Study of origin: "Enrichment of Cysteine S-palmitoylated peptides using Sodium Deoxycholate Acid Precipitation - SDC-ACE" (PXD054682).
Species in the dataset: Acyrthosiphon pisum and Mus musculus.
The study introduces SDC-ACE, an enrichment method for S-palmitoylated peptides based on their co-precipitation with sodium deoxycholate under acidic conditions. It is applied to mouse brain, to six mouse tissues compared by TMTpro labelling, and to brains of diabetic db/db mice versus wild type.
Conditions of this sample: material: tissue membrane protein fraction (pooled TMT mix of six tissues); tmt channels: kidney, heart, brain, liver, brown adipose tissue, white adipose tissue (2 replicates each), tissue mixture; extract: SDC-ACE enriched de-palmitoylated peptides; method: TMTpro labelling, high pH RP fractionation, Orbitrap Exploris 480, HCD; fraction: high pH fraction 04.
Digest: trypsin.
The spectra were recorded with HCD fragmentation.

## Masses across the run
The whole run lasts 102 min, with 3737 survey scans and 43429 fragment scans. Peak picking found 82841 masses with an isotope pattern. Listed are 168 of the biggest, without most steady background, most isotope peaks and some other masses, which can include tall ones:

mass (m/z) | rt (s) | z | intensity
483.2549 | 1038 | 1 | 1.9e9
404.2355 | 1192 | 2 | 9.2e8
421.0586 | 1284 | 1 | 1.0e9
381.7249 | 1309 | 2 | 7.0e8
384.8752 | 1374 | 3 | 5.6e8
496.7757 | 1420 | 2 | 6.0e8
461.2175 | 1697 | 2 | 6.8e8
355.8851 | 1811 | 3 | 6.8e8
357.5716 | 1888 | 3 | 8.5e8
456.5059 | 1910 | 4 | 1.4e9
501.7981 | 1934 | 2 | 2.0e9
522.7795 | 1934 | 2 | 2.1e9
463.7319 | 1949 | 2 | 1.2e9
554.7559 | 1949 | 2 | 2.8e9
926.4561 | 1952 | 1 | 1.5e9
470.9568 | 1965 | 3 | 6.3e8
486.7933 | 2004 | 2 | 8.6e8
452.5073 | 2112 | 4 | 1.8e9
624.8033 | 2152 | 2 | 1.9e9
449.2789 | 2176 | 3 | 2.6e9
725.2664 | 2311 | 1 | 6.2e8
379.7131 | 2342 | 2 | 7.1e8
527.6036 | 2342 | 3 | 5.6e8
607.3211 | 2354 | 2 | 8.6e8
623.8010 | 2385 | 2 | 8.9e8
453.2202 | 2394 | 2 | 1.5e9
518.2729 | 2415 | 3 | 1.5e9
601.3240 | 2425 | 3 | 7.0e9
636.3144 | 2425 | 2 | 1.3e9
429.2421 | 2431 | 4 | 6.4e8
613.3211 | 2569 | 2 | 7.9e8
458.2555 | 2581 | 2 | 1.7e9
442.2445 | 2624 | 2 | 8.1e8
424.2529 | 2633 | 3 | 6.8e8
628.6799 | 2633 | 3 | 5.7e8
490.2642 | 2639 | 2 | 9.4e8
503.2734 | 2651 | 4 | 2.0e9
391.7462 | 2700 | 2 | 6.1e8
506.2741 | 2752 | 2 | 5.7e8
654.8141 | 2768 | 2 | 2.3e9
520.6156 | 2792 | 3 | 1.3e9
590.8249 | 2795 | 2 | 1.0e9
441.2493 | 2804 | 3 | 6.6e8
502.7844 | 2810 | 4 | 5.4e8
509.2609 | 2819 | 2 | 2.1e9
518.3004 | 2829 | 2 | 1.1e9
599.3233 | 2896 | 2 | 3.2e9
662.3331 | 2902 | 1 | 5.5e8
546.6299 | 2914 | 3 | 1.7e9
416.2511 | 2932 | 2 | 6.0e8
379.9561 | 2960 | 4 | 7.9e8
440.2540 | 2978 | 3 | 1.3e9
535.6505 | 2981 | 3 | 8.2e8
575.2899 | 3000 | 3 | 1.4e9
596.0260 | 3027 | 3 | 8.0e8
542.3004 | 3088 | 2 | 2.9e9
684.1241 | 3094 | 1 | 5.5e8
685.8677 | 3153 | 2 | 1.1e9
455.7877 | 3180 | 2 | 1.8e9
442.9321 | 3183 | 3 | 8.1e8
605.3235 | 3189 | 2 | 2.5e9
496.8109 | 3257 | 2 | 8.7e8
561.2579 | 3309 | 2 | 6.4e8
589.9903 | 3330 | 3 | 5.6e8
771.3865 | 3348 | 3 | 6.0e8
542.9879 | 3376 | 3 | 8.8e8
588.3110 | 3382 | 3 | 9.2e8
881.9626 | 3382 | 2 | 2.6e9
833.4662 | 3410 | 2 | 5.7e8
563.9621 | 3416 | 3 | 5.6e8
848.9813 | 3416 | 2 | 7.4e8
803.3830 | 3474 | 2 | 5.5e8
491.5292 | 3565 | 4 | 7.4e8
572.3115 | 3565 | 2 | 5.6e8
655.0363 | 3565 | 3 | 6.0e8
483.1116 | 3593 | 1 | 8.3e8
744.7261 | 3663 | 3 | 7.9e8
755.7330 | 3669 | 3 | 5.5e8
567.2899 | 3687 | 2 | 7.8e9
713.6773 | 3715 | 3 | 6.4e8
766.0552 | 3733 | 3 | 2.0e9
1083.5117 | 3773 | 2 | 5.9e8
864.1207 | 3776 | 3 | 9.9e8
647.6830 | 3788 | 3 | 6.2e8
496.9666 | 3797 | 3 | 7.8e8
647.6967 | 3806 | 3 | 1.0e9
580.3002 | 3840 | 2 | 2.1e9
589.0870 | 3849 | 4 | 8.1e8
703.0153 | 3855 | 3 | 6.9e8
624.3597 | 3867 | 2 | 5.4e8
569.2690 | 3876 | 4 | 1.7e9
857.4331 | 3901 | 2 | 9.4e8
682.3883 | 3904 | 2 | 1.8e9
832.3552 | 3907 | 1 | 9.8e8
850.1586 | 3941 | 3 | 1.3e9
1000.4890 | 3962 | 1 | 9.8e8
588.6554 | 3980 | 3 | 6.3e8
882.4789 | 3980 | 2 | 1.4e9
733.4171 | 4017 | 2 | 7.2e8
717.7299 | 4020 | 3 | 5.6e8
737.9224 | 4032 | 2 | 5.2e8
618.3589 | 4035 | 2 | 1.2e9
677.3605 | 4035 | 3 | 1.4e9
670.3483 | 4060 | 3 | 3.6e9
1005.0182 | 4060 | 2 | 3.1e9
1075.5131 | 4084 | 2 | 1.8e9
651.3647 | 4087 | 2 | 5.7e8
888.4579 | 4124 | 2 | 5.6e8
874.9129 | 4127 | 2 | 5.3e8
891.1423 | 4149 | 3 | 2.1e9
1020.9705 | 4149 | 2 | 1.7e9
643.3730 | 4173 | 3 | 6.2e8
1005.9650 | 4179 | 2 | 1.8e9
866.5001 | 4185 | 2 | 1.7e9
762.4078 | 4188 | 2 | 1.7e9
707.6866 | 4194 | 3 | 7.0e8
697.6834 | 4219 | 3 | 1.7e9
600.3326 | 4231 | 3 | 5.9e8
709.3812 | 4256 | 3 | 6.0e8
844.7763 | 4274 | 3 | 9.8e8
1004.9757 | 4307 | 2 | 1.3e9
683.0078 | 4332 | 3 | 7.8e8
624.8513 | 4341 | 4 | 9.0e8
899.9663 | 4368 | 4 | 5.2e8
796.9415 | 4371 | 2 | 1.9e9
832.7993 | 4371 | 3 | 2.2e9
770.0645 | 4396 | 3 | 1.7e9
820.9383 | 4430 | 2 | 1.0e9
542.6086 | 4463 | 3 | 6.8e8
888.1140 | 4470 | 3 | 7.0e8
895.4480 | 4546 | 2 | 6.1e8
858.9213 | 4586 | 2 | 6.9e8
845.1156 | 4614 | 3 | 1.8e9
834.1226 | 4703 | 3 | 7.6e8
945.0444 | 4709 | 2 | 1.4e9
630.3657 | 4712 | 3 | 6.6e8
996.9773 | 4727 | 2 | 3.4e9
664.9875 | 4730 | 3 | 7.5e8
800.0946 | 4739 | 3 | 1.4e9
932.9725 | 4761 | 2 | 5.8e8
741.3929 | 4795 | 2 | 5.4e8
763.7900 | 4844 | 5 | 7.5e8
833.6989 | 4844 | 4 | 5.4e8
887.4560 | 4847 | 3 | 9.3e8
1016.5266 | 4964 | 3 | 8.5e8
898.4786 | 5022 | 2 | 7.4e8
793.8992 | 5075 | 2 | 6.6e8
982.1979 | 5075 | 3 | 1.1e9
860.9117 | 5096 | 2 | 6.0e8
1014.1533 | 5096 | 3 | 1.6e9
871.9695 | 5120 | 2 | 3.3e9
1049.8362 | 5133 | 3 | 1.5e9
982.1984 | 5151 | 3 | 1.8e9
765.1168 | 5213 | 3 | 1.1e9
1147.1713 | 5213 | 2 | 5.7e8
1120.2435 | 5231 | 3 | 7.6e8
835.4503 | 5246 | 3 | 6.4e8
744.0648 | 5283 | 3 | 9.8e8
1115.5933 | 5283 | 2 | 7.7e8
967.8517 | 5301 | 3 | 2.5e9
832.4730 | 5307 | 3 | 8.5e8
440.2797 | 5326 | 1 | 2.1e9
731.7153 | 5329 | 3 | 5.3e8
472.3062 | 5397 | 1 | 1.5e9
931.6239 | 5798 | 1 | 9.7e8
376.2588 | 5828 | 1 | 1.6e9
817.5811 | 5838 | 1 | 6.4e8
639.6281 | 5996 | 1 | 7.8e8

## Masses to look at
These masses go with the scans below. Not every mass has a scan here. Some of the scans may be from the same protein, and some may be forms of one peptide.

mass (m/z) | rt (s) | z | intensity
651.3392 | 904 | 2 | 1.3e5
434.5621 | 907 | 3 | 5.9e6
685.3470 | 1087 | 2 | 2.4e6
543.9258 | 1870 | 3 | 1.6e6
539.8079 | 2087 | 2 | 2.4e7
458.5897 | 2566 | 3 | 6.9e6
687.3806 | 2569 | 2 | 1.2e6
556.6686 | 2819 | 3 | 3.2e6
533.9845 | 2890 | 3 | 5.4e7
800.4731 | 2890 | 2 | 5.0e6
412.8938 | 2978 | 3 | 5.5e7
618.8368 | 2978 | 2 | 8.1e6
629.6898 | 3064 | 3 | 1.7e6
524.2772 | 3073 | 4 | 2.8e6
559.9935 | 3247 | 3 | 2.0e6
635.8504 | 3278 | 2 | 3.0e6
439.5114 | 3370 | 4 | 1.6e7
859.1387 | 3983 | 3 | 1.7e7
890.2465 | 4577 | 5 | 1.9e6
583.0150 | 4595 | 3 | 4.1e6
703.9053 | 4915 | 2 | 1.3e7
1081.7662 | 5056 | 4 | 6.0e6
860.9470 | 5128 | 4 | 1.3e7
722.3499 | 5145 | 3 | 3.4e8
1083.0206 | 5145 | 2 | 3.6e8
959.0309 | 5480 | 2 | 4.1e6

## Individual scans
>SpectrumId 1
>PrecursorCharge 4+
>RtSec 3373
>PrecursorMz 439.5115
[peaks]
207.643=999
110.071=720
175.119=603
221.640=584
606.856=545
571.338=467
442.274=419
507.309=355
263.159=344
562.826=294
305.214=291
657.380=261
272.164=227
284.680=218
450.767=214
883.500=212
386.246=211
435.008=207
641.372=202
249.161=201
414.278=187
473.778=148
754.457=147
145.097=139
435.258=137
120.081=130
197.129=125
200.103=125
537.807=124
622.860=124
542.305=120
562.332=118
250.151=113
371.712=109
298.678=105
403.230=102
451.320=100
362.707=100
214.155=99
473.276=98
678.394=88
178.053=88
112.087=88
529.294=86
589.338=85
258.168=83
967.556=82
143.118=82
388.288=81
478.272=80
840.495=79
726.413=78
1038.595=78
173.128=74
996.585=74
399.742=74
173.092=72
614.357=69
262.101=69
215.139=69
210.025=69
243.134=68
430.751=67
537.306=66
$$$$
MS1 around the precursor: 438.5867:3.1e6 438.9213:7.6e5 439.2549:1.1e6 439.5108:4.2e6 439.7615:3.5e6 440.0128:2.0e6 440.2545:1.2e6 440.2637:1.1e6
Interpreted peaks:
175.119,y1 +R
403.230,y3 +LD
386.246,y6(2+) +IVR
450.767,y7(2+) +E
507.309,y8(2+) +I
571.338,y9(2+) +Q
606.856,y10(2+) +A
657.380,y11(2+) +T
442.274,b1 +[+304.2071]-H
221.640,b1(2+)
272.164,b2(2+) +T
614.357,b3 +A
371.712,b4(2+) +Q
542.305,y4-NH3
641.372,y5-NH3
754.457,y6-NH3
883.500,y7-NH3
996.585,y8-NH3
562.332,y9-H2O(2+)
562.826,y9-NH3(2+)
263.159,b2-H2O(2+)
298.678,b3-H2O(2+)
362.707,b4-H2O(2+)
414.278,a1
435.008,precursor-H2O(4+)
435.258,precursor-NH3(4+)
145.097,int. TA-CO
173.092,int. TA
200.103,int. AQ
215.139,int. IE-CO
243.134,int. IE
110.071,imm H
112.087,imm R-NH3
305.214,cleaved tag
Best match: [+304.2071]-HTAQIEIVRLDR 0.99

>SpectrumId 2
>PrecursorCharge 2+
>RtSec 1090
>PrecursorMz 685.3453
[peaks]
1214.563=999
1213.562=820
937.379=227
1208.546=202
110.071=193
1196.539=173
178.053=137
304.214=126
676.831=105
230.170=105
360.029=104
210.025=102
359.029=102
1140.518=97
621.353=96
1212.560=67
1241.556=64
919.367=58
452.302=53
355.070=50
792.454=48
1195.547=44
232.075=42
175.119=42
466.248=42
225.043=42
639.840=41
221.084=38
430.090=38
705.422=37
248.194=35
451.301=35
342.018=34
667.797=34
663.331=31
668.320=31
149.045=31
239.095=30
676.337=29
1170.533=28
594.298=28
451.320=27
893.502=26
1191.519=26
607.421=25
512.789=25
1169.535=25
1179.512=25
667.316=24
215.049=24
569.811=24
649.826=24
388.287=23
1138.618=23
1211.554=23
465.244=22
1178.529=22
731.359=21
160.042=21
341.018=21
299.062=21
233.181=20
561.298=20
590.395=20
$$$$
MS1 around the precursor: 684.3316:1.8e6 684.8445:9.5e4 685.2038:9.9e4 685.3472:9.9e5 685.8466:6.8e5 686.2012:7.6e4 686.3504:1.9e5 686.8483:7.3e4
Interpreted peaks:
451.320,y1 +K[+304.2071]
607.421,y2 +R
512.789,y6(2+)
1138.618,y7 +N
569.811,y7(2+)
649.826,y8(2+) +C[+57.0215]
232.075,b2 +AC[+57.0215]
919.367,b8
590.395,y2-NH3
705.422,y3-NH3
792.454,y4-NH3
893.502,y5-NH3
561.298,y7-NH3(2+)
676.337,precursor-H2O(2+)
676.831,precursor-NH3(2+)
Best match: AC[+57.0215]NNTSDRK[+304.2071] 0.75; alternatively another sequence or form 0.25

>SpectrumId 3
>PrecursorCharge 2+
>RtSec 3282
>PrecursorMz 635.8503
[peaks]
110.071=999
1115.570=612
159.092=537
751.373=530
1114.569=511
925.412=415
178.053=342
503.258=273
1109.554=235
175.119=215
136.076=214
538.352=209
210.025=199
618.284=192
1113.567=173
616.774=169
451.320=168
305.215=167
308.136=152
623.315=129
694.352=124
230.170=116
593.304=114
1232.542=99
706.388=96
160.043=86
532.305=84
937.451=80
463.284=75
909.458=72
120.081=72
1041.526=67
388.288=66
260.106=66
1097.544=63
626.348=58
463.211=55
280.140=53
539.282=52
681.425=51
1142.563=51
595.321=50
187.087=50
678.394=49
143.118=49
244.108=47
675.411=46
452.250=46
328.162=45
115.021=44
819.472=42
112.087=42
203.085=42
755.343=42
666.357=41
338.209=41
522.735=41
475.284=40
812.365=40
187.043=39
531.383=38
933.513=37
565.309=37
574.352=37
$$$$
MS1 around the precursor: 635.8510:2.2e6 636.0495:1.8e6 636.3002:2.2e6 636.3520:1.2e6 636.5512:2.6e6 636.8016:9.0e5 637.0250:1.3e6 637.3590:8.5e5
Interpreted peaks:
175.119,y1 +R
565.309,y4 +INY
678.394,y5 +I
593.304,b2 +[+304.2071]-C[+57.0215]Q
706.388,b3 +I
819.472,b4 +I
933.513,b5 +N
112.087,imm R-NH3
136.076,imm Y
305.215,cleaved tag
Best match: [+304.2071]-C[+57.0215]QIINYR 0.70; alternatively another sequence or form 0.30

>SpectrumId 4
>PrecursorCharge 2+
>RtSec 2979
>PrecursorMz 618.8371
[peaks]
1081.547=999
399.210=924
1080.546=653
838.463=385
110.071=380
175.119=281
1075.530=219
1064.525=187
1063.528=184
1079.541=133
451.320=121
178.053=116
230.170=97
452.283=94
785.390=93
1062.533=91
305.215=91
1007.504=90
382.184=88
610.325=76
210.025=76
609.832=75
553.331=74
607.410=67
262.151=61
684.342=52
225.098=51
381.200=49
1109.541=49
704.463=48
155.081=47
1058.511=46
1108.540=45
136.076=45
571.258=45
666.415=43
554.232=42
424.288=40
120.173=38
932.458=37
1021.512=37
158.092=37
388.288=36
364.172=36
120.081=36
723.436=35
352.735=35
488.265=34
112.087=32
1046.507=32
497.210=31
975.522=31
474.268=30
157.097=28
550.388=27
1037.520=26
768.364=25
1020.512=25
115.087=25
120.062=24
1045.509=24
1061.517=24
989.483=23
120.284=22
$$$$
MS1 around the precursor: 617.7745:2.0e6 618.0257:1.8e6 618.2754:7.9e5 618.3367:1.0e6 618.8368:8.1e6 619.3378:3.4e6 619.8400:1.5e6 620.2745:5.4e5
Interpreted peaks:
175.119,y1 +R
262.151,y2 +S
399.210,y3 +H
571.258,y5 +GD
684.342,y6 +I
785.390,y7 +T
452.283,b1 +[+304.2071]-F
553.331,b2 +T
666.415,b3 +I
723.436,b4 +G
838.463,b5 +D
975.522,b6 +H
488.265,b6(2+)
158.092,y1-NH3
381.200,y3-H2O
382.184,y3-NH3
497.210,y4-NH3
554.232,y5-NH3
768.364,y7-NH3
424.288,a1
609.832,precursor-H2O(2+)
610.325,precursor-NH3(2+)
225.098,int. HS
110.071,imm H
112.087,imm R-NH3
120.081,imm F
305.215,cleaved tag
Best match: [+304.2071]-FTIGDHSR 0.99

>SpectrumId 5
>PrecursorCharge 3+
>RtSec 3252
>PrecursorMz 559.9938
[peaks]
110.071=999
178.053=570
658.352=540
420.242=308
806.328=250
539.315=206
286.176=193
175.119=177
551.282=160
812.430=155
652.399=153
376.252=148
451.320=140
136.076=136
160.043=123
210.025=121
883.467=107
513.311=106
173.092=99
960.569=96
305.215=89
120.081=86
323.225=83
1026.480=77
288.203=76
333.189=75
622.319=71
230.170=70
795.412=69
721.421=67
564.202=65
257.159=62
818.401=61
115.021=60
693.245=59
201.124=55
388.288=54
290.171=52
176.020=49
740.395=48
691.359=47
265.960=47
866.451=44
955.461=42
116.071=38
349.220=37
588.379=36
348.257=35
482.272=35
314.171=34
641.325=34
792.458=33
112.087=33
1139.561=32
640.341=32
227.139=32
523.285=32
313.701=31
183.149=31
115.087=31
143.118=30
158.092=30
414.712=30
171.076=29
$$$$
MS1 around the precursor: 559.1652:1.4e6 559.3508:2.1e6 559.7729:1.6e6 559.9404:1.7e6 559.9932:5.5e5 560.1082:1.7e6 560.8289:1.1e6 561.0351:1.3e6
Interpreted peaks:
451.320,y1 +K[+304.2071]
740.395,y3 +C[+57.0215]E
376.252,b1 +[+304.2071]-A
513.311,b2 +H
257.159,b2(2+)
313.701,b3(2+) +I
349.220,b4(2+) +A
482.272,y5-H2O(2+)
348.257,a1
110.071,imm H
305.215,cleaved tag
Best match: [+304.2071]-AHIAQLC[+57.0215]EK[+304.2071] 0.98

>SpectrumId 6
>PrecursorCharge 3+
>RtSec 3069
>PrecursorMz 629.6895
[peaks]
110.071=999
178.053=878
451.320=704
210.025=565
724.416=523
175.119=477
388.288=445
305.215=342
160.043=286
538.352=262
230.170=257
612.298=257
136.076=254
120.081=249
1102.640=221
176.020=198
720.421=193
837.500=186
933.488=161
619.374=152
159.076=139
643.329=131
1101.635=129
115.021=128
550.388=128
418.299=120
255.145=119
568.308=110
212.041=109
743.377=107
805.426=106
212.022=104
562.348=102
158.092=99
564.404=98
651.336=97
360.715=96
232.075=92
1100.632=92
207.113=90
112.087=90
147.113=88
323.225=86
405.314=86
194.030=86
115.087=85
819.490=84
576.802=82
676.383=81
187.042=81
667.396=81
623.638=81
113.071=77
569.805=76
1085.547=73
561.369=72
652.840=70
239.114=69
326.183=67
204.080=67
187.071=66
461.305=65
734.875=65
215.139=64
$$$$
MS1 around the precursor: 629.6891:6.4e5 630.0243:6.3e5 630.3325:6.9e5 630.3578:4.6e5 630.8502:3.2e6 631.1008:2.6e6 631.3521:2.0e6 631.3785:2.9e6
Interpreted peaks:
451.320,y1 +K[+304.2071]
538.352,y2 +S
667.396,y3 +E
724.416,y4 +G
837.500,y5 +L
159.076,b2 +TG
720.421,b4 +EK[+304.2071]
360.715,b4(2+)
819.490,b5 +V
305.215,cleaved tag
Best match: TGEK[+304.2071]VC[+57.0215]ALGESK[+304.2071] 0.99

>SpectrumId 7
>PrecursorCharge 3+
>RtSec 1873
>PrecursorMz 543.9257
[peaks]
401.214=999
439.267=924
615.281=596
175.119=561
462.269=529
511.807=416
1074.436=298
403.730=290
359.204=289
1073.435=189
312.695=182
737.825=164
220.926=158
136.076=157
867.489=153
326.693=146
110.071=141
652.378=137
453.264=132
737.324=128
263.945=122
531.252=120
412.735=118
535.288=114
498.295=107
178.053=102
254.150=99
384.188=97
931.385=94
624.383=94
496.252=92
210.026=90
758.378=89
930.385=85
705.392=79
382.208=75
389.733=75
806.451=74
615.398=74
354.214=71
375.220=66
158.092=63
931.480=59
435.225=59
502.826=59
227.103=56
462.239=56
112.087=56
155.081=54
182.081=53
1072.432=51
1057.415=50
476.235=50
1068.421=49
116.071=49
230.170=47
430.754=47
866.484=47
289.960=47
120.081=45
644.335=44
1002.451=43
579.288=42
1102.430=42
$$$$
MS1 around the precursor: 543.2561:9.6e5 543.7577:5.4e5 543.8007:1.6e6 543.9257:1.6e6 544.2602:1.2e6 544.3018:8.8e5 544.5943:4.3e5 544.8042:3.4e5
Interpreted peaks:
175.119,y1 +R
401.214,y3 +PE
476.235,b5(2+)
615.281,b7(2+) +YD
158.092,y1-NH3
384.188,y3-NH3
112.087,imm R-NH3
136.076,imm Y
Best match: [+304.2071]-RESNC[+57.0215]YDPER 0.40; alternatively another sequence or form 0.60

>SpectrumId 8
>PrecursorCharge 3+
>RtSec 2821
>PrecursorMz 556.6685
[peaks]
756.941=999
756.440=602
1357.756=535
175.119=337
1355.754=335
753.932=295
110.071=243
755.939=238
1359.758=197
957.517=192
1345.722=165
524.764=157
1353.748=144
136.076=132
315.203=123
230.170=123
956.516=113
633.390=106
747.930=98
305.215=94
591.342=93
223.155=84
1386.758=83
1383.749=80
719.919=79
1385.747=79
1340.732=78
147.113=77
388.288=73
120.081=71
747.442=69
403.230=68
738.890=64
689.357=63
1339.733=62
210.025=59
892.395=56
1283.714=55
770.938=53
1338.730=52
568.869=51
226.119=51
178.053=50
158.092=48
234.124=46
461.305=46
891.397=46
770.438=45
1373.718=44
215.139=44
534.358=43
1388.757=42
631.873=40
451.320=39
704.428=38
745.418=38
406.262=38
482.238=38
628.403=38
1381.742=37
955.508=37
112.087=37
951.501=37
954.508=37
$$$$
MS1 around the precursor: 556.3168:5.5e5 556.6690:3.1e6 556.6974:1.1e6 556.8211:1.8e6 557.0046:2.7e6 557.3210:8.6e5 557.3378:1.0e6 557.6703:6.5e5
Interpreted peaks:
175.119,y1 +R
403.230,y3 +VE
631.873,y8(2+)
406.262,b1 +[+304.2071]-T
591.342,b3 +GQ
704.428,b4 +I
568.869,b5(2+) +K[+304.2071]
633.390,b6(2+) +E
747.442,b8(2+) +VE
158.092,y1-NH3
112.087,imm R-NH3
305.215,cleaved tag
Best match: [+304.2071]-TGQIK[+304.2071]EVER 0.90

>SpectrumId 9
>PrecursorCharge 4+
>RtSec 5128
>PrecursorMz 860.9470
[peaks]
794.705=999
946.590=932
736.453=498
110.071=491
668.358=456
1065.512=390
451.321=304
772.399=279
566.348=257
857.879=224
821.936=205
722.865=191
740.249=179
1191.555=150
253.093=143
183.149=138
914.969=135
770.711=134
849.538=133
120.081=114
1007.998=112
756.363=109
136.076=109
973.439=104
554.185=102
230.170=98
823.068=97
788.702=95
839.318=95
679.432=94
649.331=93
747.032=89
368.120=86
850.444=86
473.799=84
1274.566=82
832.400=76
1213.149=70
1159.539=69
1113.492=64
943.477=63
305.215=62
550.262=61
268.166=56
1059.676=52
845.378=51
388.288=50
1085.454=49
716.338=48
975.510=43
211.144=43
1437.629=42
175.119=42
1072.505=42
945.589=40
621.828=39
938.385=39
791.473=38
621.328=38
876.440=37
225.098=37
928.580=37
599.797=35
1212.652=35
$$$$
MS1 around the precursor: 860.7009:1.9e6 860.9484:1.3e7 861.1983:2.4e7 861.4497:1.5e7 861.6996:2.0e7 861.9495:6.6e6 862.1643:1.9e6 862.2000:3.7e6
Interpreted peaks:
451.321,y1 +K[+304.2071]
566.348,y2 +D
679.432,y3 +I
736.453,y4 +G
849.538,y5 +I
946.590,y6 +P
473.799,y6(2+)
1059.676,y7 +I
668.358,b3 +[+304.2071]-TFD
550.262,b6(2+) +C[+57.0215]RD
599.797,b7(2+) +V
649.331,b8(2+) +V
722.865,b9(2+) +F
772.399,b10(2+) +V
821.936,b11(2+) +V
850.444,b12(2+) +G
914.969,b13(2+) +E
943.477,b14(2+) +G
1007.998,b15(2+) +E
1065.512,b16(2+) +D
756.363,b17(3+) +H
1191.555,b18(2+) +D
794.705,b18(3+)
832.400,b19(3+) +I
928.580,y6-H2O
183.149,int. IP-CO
211.144,int. IP
225.098,int. DH-CO
253.093,int. DH
268.166,int. PIG
368.120,int. DHD
110.071,imm H
120.081,imm F
305.215,cleaved tag
Best match: [+304.2071]-TFDC[+57.0215]RDVVFVVGEGEDHDIPIGIDK[+304.2071] 0.99

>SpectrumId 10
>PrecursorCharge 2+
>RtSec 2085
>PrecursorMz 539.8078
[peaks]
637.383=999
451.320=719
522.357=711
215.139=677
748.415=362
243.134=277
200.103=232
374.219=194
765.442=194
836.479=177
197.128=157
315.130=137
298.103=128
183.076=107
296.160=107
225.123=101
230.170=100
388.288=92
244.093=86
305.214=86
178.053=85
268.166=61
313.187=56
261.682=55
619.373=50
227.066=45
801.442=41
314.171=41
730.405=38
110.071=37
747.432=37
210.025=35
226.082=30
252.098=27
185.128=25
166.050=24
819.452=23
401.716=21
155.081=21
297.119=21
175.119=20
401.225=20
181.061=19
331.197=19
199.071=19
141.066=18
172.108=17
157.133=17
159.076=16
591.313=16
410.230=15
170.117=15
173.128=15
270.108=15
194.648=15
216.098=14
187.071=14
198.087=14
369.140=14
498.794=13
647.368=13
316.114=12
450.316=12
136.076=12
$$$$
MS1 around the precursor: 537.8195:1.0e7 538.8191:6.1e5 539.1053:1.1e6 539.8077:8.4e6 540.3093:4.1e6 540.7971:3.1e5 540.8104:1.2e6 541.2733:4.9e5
Interpreted peaks:
451.320,y1 +K[+304.2071]
522.357,y2 +A
637.383,y3 +D
765.442,y4 +Q
836.479,y5 +A
243.134,b2 +EL
314.171,b3 +A
619.373,y3-H2O
747.432,y4-H2O
748.415,y4-NH3
374.219,y4-H2O(2+)
819.452,y5-NH3
410.230,y5-NH3(2+)
225.123,b2-H2O
296.160,b3-H2O
215.139,a2
157.133,int. LA-CO
159.076,int. DA-CO
172.108,int. AQ-CO
185.128,int. LA
187.071,int. DA
200.103,int. AQ
216.098,int. QD-CO
244.093,int. QD
313.187,int. LAQ
315.130,int. AQD
305.214,cleaved tag
Best match: ELAQDAK[+304.2071] 0.98

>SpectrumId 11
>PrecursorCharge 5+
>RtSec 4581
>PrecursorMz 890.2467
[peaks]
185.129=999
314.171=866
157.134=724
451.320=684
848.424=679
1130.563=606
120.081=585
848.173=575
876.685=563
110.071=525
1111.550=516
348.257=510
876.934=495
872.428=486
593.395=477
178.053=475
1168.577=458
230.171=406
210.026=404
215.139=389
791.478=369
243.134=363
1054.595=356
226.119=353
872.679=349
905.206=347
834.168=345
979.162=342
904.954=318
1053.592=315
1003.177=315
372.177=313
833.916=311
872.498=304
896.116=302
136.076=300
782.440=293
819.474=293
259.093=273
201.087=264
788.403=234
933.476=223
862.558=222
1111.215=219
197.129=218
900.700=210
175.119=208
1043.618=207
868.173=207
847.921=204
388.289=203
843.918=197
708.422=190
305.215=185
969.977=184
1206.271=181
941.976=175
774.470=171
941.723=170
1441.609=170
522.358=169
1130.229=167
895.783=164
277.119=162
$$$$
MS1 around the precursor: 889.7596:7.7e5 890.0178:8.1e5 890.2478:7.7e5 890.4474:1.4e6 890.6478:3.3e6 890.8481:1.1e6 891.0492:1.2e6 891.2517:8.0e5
Interpreted peaks:
451.320,y1 +K[+304.2071]
522.358,y2 +A
593.395,y3 +A
708.422,y4 +D
782.440,y8(2+)
895.783,y17(3+)
933.476,y18(3+) +I
979.162,y19(3+) +H
1111.215,y23(3+)
1130.229,y24(3+) +G
185.129,b2 +LA
314.171,b3 +E
157.134,a2
372.177,int. ELE
110.071,imm H
120.081,imm F
136.076,imm Y
305.215,cleaved tag
896.116,y17(3+)+i
1111.550,y23(3+)+i
1130.563,y24(3+)+i
Best match: LAELEEFINGPNNAHIQQVGDRC[+57.0215]YDEK[+304.2071]MYDAAK[+304.2071] 0.90

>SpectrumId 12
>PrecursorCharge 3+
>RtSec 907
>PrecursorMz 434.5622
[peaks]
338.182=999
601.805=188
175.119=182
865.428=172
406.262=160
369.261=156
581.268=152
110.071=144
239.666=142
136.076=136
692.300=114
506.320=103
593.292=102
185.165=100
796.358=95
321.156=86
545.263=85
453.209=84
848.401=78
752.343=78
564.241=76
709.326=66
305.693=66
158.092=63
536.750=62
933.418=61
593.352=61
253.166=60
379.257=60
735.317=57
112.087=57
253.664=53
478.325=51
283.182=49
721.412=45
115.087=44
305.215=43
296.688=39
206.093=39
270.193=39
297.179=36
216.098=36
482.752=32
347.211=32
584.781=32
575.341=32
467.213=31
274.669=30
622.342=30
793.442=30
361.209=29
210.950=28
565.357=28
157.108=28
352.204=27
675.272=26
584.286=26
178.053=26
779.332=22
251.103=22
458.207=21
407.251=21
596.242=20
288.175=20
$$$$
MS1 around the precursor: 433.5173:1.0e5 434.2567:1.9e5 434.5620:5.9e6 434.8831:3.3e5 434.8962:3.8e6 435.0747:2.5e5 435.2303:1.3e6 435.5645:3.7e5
Interpreted peaks:
175.119,y1 +R
338.182,y2 +Y
453.209,y3 +D
581.268,y4 +Q
709.326,y5 +Q
796.358,y6 +S
933.418,y7 +H
467.213,y7(2+)
545.263,y8(2+) +R
601.805,y9(2+) +L
369.261,b3 +VLR
506.320,b4 +H
253.664,b4(2+)
593.352,b5 +S
297.179,b5(2+)
721.412,b6 +Q
361.209,b6(2+)
482.752,b8(2+) +QD
157.108,y1-H2O
158.092,y1-NH3
321.156,y2-NH3
564.241,y4-NH3
692.300,y5-NH3
779.332,y6-NH3
458.207,y7-H2O(2+)
536.750,y8-NH3(2+)
593.292,y9-NH3(2+)
575.341,b5-H2O
288.175,b5-H2O(2+)
352.204,b6-H2O(2+)
185.165,a2
478.325,a4
565.357,a5
216.098,int. SQ
270.193,int. LR
407.251,int. LRH
110.071,imm H
112.087,imm R-NH3
136.076,imm Y
Best match: VLRHSQQDYR 0.99

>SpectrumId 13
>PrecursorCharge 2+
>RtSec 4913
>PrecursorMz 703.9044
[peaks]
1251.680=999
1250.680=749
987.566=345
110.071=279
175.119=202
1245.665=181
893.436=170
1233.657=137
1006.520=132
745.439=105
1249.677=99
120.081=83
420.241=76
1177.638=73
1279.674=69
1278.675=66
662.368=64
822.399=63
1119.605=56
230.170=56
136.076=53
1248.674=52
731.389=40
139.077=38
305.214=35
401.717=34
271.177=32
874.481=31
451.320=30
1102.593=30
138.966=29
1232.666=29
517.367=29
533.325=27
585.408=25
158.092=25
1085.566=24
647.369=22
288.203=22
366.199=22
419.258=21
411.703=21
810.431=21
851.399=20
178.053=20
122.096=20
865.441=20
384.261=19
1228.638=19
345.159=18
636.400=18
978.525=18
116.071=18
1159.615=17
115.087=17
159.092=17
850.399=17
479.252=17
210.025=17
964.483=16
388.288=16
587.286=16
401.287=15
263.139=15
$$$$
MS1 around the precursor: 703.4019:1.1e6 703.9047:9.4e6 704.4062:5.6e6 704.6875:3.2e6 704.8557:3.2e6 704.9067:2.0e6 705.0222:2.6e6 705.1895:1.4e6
Interpreted peaks:
175.119,y1 +R
288.203,y2 +L
401.287,y3 +L
585.408,y5 +AL
745.439,y6 +C[+57.0215]
874.481,y7 +E
987.566,y8 +L
420.241,b1 +[+304.2071]-D
533.325,b2 +L
662.368,b3 +E
822.399,b4 +C[+57.0215]
893.436,b5 +A
1006.520,b6 +L
1119.605,b7 +L
158.092,y1-NH3
271.177,y2-NH3
384.261,y3-NH3
865.441,a5
978.525,a6
345.159,int. C[+57.0215]AL
305.214,cleaved tag
Best match: [+304.2071]-DLEC[+57.0215]ALLLR 0.99

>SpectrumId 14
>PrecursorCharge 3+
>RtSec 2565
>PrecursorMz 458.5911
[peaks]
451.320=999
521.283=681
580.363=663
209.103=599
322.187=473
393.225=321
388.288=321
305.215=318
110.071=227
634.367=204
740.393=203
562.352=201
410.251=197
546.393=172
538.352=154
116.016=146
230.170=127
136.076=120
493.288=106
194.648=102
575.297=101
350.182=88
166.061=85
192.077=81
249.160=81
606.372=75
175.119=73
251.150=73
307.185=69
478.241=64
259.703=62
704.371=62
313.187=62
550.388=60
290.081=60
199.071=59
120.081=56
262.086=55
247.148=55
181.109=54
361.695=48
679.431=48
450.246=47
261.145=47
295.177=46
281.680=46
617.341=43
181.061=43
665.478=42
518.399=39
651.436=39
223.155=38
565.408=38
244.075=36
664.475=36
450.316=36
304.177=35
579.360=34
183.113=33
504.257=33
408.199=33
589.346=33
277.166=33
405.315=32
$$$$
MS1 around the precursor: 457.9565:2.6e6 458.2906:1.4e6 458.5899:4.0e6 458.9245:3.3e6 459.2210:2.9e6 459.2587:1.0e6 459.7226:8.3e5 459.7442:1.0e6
Relative to scan 5, this peptide measures about 304.21 Da lighter. Recurring here: that scan's y1 and y3. Moved by the same mass: that scan's b2 to 209.103.
Interpreted peaks:
451.320,y1 +K[+304.2071]
580.363,y2 +E
740.393,y3 +C[+57.0215]
209.103,b2 +AH
322.187,b3 +I
393.225,b4 +A
521.283,b5 +Q
261.145,b5(2+)
634.367,b6 +L
562.352,y2-H2O
281.680,y2-H2O(2+)
361.695,y3-H2O(2+)
304.177,b3-H2O
504.257,b5-NH3
617.341,b6-NH3
181.109,a2
493.288,a5
606.372,a6
223.155,int. HI-CO
251.150,int. HI
262.086,int. C[+57.0215]E-CO
290.081,int. C[+57.0215]E
313.187,int. IAQ
450.246,int. HIAQ
110.071,imm H
305.215,cleaved tag
Best match: AHIAQLC[+57.0215]EK[+304.2071] 0.99

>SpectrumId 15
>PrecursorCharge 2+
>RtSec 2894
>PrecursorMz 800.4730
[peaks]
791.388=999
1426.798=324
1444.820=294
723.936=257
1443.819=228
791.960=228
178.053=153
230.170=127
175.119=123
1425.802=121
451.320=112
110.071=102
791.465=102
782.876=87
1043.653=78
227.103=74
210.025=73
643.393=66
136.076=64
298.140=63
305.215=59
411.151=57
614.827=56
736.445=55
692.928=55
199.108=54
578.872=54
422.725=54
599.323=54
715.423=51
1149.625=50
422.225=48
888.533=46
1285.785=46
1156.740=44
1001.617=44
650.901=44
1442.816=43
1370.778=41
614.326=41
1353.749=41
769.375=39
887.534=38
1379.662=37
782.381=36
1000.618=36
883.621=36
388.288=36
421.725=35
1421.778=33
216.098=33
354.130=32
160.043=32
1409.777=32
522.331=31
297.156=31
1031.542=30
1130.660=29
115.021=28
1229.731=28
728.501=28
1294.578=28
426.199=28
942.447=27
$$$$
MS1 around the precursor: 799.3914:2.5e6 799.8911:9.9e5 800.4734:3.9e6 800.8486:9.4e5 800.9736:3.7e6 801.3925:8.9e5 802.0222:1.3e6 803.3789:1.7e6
Interpreted peaks:
451.320,y1 +K[+304.2071]
883.621,y2 +K[+304.2071]
1043.653,y3 +C[+57.0215]
1156.740,y4 +L
578.872,y4(2+)
1285.785,y5 +E
643.393,y5(2+)
692.928,y6(2+) +V
736.445,y7(2+) +S
216.098,b2 +QS
1149.625,b7
297.156,b3-H2O
298.140,b3-NH3
426.199,b4-H2O
791.465,precursor-H2O(2+)
791.960,precursor-NH3(2+)
305.215,cleaved tag
Best match: QSVELC[+57.0215]K[+304.2071]K[+304.2071] 0.99

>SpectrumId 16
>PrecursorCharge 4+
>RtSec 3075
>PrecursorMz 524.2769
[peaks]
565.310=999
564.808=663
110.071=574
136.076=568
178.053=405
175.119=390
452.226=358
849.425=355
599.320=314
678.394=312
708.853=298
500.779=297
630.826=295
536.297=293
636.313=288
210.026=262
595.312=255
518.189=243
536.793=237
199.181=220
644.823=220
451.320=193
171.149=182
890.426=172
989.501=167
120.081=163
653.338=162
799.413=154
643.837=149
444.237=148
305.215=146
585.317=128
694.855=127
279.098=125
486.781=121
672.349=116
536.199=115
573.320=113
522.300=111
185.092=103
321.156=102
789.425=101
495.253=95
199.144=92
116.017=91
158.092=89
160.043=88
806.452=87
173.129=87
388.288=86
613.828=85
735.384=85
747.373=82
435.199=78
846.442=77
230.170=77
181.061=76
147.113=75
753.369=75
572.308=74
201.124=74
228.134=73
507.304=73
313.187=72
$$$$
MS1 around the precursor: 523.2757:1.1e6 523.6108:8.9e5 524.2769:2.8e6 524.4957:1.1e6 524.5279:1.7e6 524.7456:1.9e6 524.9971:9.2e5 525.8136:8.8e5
Interpreted peaks:
175.119,y1 +R
452.226,y3 +NY
565.310,y4 +I
678.394,y5 +I
806.452,y6 +Q
444.237,b5(2+)
500.779,b6(2+) +L
536.297,b7(2+) +A
564.808,b8(2+) +G
644.823,b9(2+) +C[+57.0215]
708.853,b10(2+) +Q
158.092,y1-NH3
321.156,y2-NH3
435.199,y3-NH3
789.425,y6-NH3
636.313,b9-NH3(2+)
173.129,int. SL-CO
201.124,int. SL
228.134,int. IN
110.071,imm H
136.076,imm Y
305.215,cleaved tag
Best match: [+304.2071]-DRHSSLAGC[+57.0215]QIINYR 0.99

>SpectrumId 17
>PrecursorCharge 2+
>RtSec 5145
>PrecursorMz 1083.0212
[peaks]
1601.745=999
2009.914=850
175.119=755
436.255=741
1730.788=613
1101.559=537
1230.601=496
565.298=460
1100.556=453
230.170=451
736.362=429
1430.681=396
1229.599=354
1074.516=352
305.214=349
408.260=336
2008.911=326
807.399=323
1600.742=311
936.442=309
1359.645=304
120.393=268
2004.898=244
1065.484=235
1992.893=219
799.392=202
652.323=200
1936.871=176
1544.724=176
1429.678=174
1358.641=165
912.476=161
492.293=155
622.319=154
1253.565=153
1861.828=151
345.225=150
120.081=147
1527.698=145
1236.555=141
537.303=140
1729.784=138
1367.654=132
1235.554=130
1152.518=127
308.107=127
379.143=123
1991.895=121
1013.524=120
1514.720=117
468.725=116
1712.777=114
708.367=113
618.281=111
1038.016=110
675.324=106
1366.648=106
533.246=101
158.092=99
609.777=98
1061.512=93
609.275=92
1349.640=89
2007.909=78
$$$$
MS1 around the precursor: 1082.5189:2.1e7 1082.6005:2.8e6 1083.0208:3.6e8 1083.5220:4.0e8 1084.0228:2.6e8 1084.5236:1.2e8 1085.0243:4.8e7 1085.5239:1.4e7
Interpreted peaks:
175.119,y1 +R
345.225,y3 +AV
492.293,y4 +F
652.323,y5 +C[+57.0215]
799.392,y6 +F
912.476,y7 +L
1013.524,y8 +T
1100.556,y9 +S
1229.599,y10 +E
1358.641,y11 +E
1429.678,y12 +A
1600.742,y14 +GN
1729.784,y15 +E
436.255,b1 +[+304.2071]-M
565.298,b2 +E
622.319,b3 +G
736.362,b4 +N
807.399,b5 +A
936.442,b6 +E
1065.484,b7 +E
1152.518,b8 +S
1253.565,b9 +T
1366.648,b10 +L
158.092,y1-NH3
1235.554,b9-H2O
408.260,a1
537.303,a2
708.367,a4
1074.516,precursor-NH3(2+)
308.107,int. FC[+57.0215]
379.143,int. C[+57.0215]FA
120.081,imm F
305.214,cleaved tag
1101.559,y9+i
1230.601,y10+i
1236.555,b9-H2O+i
1367.654,b10+i
Best match: [+304.2071]-MEGNAEESTLFC[+57.0215]FAVR 0.99

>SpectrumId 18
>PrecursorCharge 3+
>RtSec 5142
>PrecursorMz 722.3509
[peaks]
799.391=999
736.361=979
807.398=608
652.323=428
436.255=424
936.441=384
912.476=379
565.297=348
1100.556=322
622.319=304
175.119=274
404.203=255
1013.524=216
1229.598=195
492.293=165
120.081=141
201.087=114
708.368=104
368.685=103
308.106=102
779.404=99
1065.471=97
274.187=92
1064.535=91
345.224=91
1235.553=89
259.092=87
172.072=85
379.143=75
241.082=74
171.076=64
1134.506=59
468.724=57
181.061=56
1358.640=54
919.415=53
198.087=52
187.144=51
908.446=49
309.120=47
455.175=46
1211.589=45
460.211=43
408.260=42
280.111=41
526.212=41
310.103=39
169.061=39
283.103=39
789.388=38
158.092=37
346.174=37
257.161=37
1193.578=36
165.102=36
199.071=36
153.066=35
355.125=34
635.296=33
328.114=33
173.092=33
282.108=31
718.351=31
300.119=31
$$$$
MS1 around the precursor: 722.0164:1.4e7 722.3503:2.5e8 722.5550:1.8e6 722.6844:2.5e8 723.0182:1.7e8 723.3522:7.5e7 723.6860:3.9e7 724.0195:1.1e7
Same neutral mass as scan 17, at another charge and at about the same time. The peaks in common include scan 17's y4, y5, y6, y7, y8, y9, y10 and y11.
Interpreted peaks:
175.119,y1 +R
274.187,y2 +V
345.224,y3 +A
492.293,y4 +F
652.323,y5 +C[+57.0215]
799.391,y6 +F
912.476,y7 +L
1013.524,y8 +T
1100.556,y9 +S
1229.598,y10 +E
1358.640,y11 +E
436.255,b1 +[+304.2071]-M
565.297,b2 +E
622.319,b3 +G
736.361,b4 +N
807.398,b5 +A
936.441,b6 +E
158.092,y1-NH3
257.161,y2-NH3
635.296,y5-NH3
1211.589,y10-H2O
718.351,b4-H2O
789.388,b5-H2O
919.415,b6-NH3
1134.506,b8-H2O
1235.553,b9-H2O
408.260,a1
708.368,a4
779.404,a5
908.446,a6
172.072,int. GN
173.092,int. AE-CO
201.087,int. AE
241.082,int. EE-H2O
259.092,int. EE
280.111,int. FC[+57.0215]-CO
308.106,int. FC[+57.0215]
379.143,int. C[+57.0215]FA
455.175,int. FC[+57.0215]F
526.212,int. FC[+57.0215]FA
120.081,imm F
Best match: [+304.2071]-MEGNAEESTLFC[+57.0215]FAVR 0.99

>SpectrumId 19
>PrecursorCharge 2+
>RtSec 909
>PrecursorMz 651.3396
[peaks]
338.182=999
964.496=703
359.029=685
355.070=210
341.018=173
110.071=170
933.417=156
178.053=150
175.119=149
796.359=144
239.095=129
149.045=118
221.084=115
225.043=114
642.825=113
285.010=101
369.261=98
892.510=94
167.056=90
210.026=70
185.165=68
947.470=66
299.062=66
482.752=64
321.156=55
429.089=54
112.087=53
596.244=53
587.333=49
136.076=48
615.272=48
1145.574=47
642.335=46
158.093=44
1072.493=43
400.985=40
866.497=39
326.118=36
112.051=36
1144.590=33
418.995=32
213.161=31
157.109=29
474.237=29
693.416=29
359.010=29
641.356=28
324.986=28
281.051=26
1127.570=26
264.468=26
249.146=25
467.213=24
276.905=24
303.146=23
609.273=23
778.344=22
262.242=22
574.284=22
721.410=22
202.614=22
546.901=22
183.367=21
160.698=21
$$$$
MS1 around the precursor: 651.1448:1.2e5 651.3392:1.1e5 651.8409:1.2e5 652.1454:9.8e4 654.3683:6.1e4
Same neutral mass as scan 12, at another charge and at about the same time. Recurring here: that scan's b3, b6, b8(2+), y1, y2, y6, y7 and y7(2+).
Interpreted peaks:
175.119,y1 +R
338.182,y2 +Y
796.359,y6
933.417,y7 +H
467.213,y7(2+)
213.161,b2 +VL
369.261,b3 +R
721.410,b6 +HSQ
964.496,b8 +QD
482.752,b8(2+)
1127.570,b9 +Y
157.109,y1-H2O
158.093,y1-NH3
321.156,y2-NH3
778.344,y6-H2O
1072.493,y8-NH3
947.470,b8-NH3
474.237,b8-NH3(2+)
185.165,a2
693.416,a6
642.335,precursor-H2O(2+)
642.825,precursor-NH3(2+)
110.071,imm H
112.087,imm R-NH3
136.076,imm Y
Best match: VLRHSQQDYR 0.99

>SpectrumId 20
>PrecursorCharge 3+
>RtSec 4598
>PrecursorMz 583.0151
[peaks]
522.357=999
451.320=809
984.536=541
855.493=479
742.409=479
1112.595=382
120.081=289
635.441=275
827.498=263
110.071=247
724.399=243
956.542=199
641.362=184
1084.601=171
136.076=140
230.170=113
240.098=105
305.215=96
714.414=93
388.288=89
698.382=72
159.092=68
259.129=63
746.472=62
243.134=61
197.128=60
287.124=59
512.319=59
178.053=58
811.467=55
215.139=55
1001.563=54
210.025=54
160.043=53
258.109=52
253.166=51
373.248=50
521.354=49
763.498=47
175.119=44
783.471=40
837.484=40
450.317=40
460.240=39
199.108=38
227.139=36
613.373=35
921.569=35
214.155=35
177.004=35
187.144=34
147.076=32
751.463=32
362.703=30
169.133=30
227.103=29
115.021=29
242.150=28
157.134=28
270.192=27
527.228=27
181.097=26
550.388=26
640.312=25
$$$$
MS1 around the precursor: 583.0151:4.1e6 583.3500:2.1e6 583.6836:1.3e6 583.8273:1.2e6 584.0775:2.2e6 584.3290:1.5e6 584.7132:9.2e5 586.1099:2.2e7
Interpreted peaks:
451.320,y1 +K[+304.2071]
522.357,y2 +A
635.441,y3 +L
763.498,y4 +Q
270.192,b2 +IR
512.319,b4 +LE
641.362,b5 +E
742.409,b6 +T
855.493,b7 +L
984.536,b8 +E
1112.595,b9 +Q
746.472,y4-NH3
253.166,b2-NH3
724.399,b6-H2O
362.703,b6-H2O(2+)
837.484,b7-H2O
714.414,a6
827.498,a7
956.542,a8
1084.601,a9
187.144,int. TL-CO
197.128,int. TL-H2O
214.155,int. QL-CO
215.139,int. TL
240.098,int. EQ-H2O
242.150,int. QL
243.134,int. LE
258.109,int. EQ
305.215,cleaved tag
Best match: IRLEETLEQLAK[+304.2071] 0.99

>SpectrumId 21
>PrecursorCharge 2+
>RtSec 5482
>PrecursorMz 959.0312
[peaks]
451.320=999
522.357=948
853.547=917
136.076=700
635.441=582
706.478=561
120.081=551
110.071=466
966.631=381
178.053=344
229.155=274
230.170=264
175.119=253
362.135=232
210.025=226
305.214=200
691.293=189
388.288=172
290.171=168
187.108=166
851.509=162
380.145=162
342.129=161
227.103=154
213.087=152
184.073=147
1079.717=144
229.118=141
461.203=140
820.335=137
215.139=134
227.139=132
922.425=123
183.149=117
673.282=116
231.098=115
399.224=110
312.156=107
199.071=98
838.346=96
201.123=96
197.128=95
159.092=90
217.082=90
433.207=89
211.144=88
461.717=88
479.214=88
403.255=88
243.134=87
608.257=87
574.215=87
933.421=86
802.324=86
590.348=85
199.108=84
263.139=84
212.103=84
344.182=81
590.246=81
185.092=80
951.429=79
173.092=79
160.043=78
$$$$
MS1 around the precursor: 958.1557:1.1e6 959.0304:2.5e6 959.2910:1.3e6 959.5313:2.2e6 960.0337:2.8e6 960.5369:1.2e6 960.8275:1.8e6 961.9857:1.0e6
Interpreted peaks:
451.320,y1 +K[+304.2071]
522.357,y2 +A
635.441,y3 +L
706.478,y4 +A
853.547,y5 +F
966.631,y6 +I
1079.717,y7 +L
217.082,b2 +ES
380.145,b3 +Y
479.214,b4 +V
608.257,b5 +E
838.346,b7 +TE
951.429,b8 +L
199.071,b2-H2O
362.135,b3-H2O
461.203,b4-H2O
590.246,b5-H2O
691.293,b6-H2O
820.335,b7-H2O
933.421,b8-H2O
201.123,int. VE-CO
213.087,int. ET-H2O
215.139,int. EL-CO
229.118,int. VE
231.098,int. ET
243.134,int. EL
263.139,int. YV
344.182,int. TEL
120.081,imm F
136.076,imm Y
305.214,cleaved tag
Best match: ESYVETELIFALAK[+304.2071] 0.99

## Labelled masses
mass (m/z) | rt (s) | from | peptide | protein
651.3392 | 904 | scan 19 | VLRHSQQDYR | Itpr1 (or a close relative)
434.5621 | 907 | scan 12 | VLRHSQQDYR | Itpr1 (or a close relative)
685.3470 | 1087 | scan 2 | AC[+57.0215]NNTSDRK[+304.2071] (uncertain) | Itpr1, if the peptide is right
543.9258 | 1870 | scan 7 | [+304.2071]-RESNC[+57.0215]YDPER (only a guess) | Cltc, if the peptide is right
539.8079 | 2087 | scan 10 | ELAQDAK[+304.2071] | Itpr1
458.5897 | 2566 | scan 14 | AHIAQLC[+57.0215]EK[+304.2071] | Cltc
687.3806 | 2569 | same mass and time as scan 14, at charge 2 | AHIAQLC[+57.0215]EK[+304.2071] | Cltc
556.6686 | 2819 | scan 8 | [+304.2071]-TGQIK[+304.2071]EVER | Cltc
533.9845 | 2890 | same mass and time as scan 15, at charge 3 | QSVELC[+57.0215]K[+304.2071]K[+304.2071] | Cltc
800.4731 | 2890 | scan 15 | QSVELC[+57.0215]K[+304.2071]K[+304.2071] | Cltc
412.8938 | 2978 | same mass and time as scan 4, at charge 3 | [+304.2071]-FTIGDHSR | Wdr1
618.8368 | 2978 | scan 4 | [+304.2071]-FTIGDHSR | Wdr1
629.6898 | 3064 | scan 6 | TGEK[+304.2071]VC[+57.0215]ALGESK[+304.2071] | Wdr1
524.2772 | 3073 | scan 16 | [+304.2071]-DRHSSLAGC[+57.0215]QIINYR | Cltc
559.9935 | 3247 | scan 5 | [+304.2071]-AHIAQLC[+57.0215]EK[+304.2071] | Cltc
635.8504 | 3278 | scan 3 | [+304.2071]-C[+57.0215]QIINYR (uncertain) | Cltc, if the peptide is right
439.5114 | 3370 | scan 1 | [+304.2071]-HTAQIEIVRLDR | Itpr1
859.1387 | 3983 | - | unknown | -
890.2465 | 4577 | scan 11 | LAELEEFINGPNNAHIQQVGDRC[+57.0215]YDEK[+304.2071]MYDAAK[+304.2071] | Cltc
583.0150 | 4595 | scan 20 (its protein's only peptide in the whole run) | IRLEETLEQLAK[+304.2071] | Osbp (rests on one peptide)
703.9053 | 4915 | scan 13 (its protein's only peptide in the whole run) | [+304.2071]-DLEC[+57.0215]ALLLR | Taok2 (rests on one peptide)
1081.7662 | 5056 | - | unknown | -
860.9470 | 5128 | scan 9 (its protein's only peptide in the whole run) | [+304.2071]-TFDC[+57.0215]RDVVFVVGEGEDHDIPIGIDK[+304.2071] | Fkbp5 (rests on one peptide)
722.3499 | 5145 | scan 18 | [+304.2071]-MEGNAEESTLFC[+57.0215]FAVR | Cltc
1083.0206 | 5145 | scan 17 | [+304.2071]-MEGNAEESTLFC[+57.0215]FAVR | Cltc
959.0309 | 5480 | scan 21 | ESYVETELIFALAK[+304.2071] | Cltc

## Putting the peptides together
- Scans 1, 10, 12 and 19: 3 peptides of Inositol 1,4,5-trisphosphate-gated calcium channel ITPR1 (Itpr1, P11881). These scans cover residues 559-568, 714-720 and 2191-2202 of its 2749 residues. 1 of the peptides could also come from a close relative. Scan 2 may belong here too.
- Scans 4 and 6: 2 peptides of WD repeat-containing protein 1 (Wdr1, O88342). These scans cover residues 183-190 and 220-231 of its 606 residues.
- Scans 5, 8, 11, 14, 15, 16, 17, 18 and 21: 7 peptides of Clathrin heavy chain 1 (Cltc, Q68FD5). These scans cover residues 143-157, 206-221, 611-619, 738-746, 1166-1179, 1183-1215 and 1523-1530 of its 1675 residues. Scans 3 and 7 may belong here too.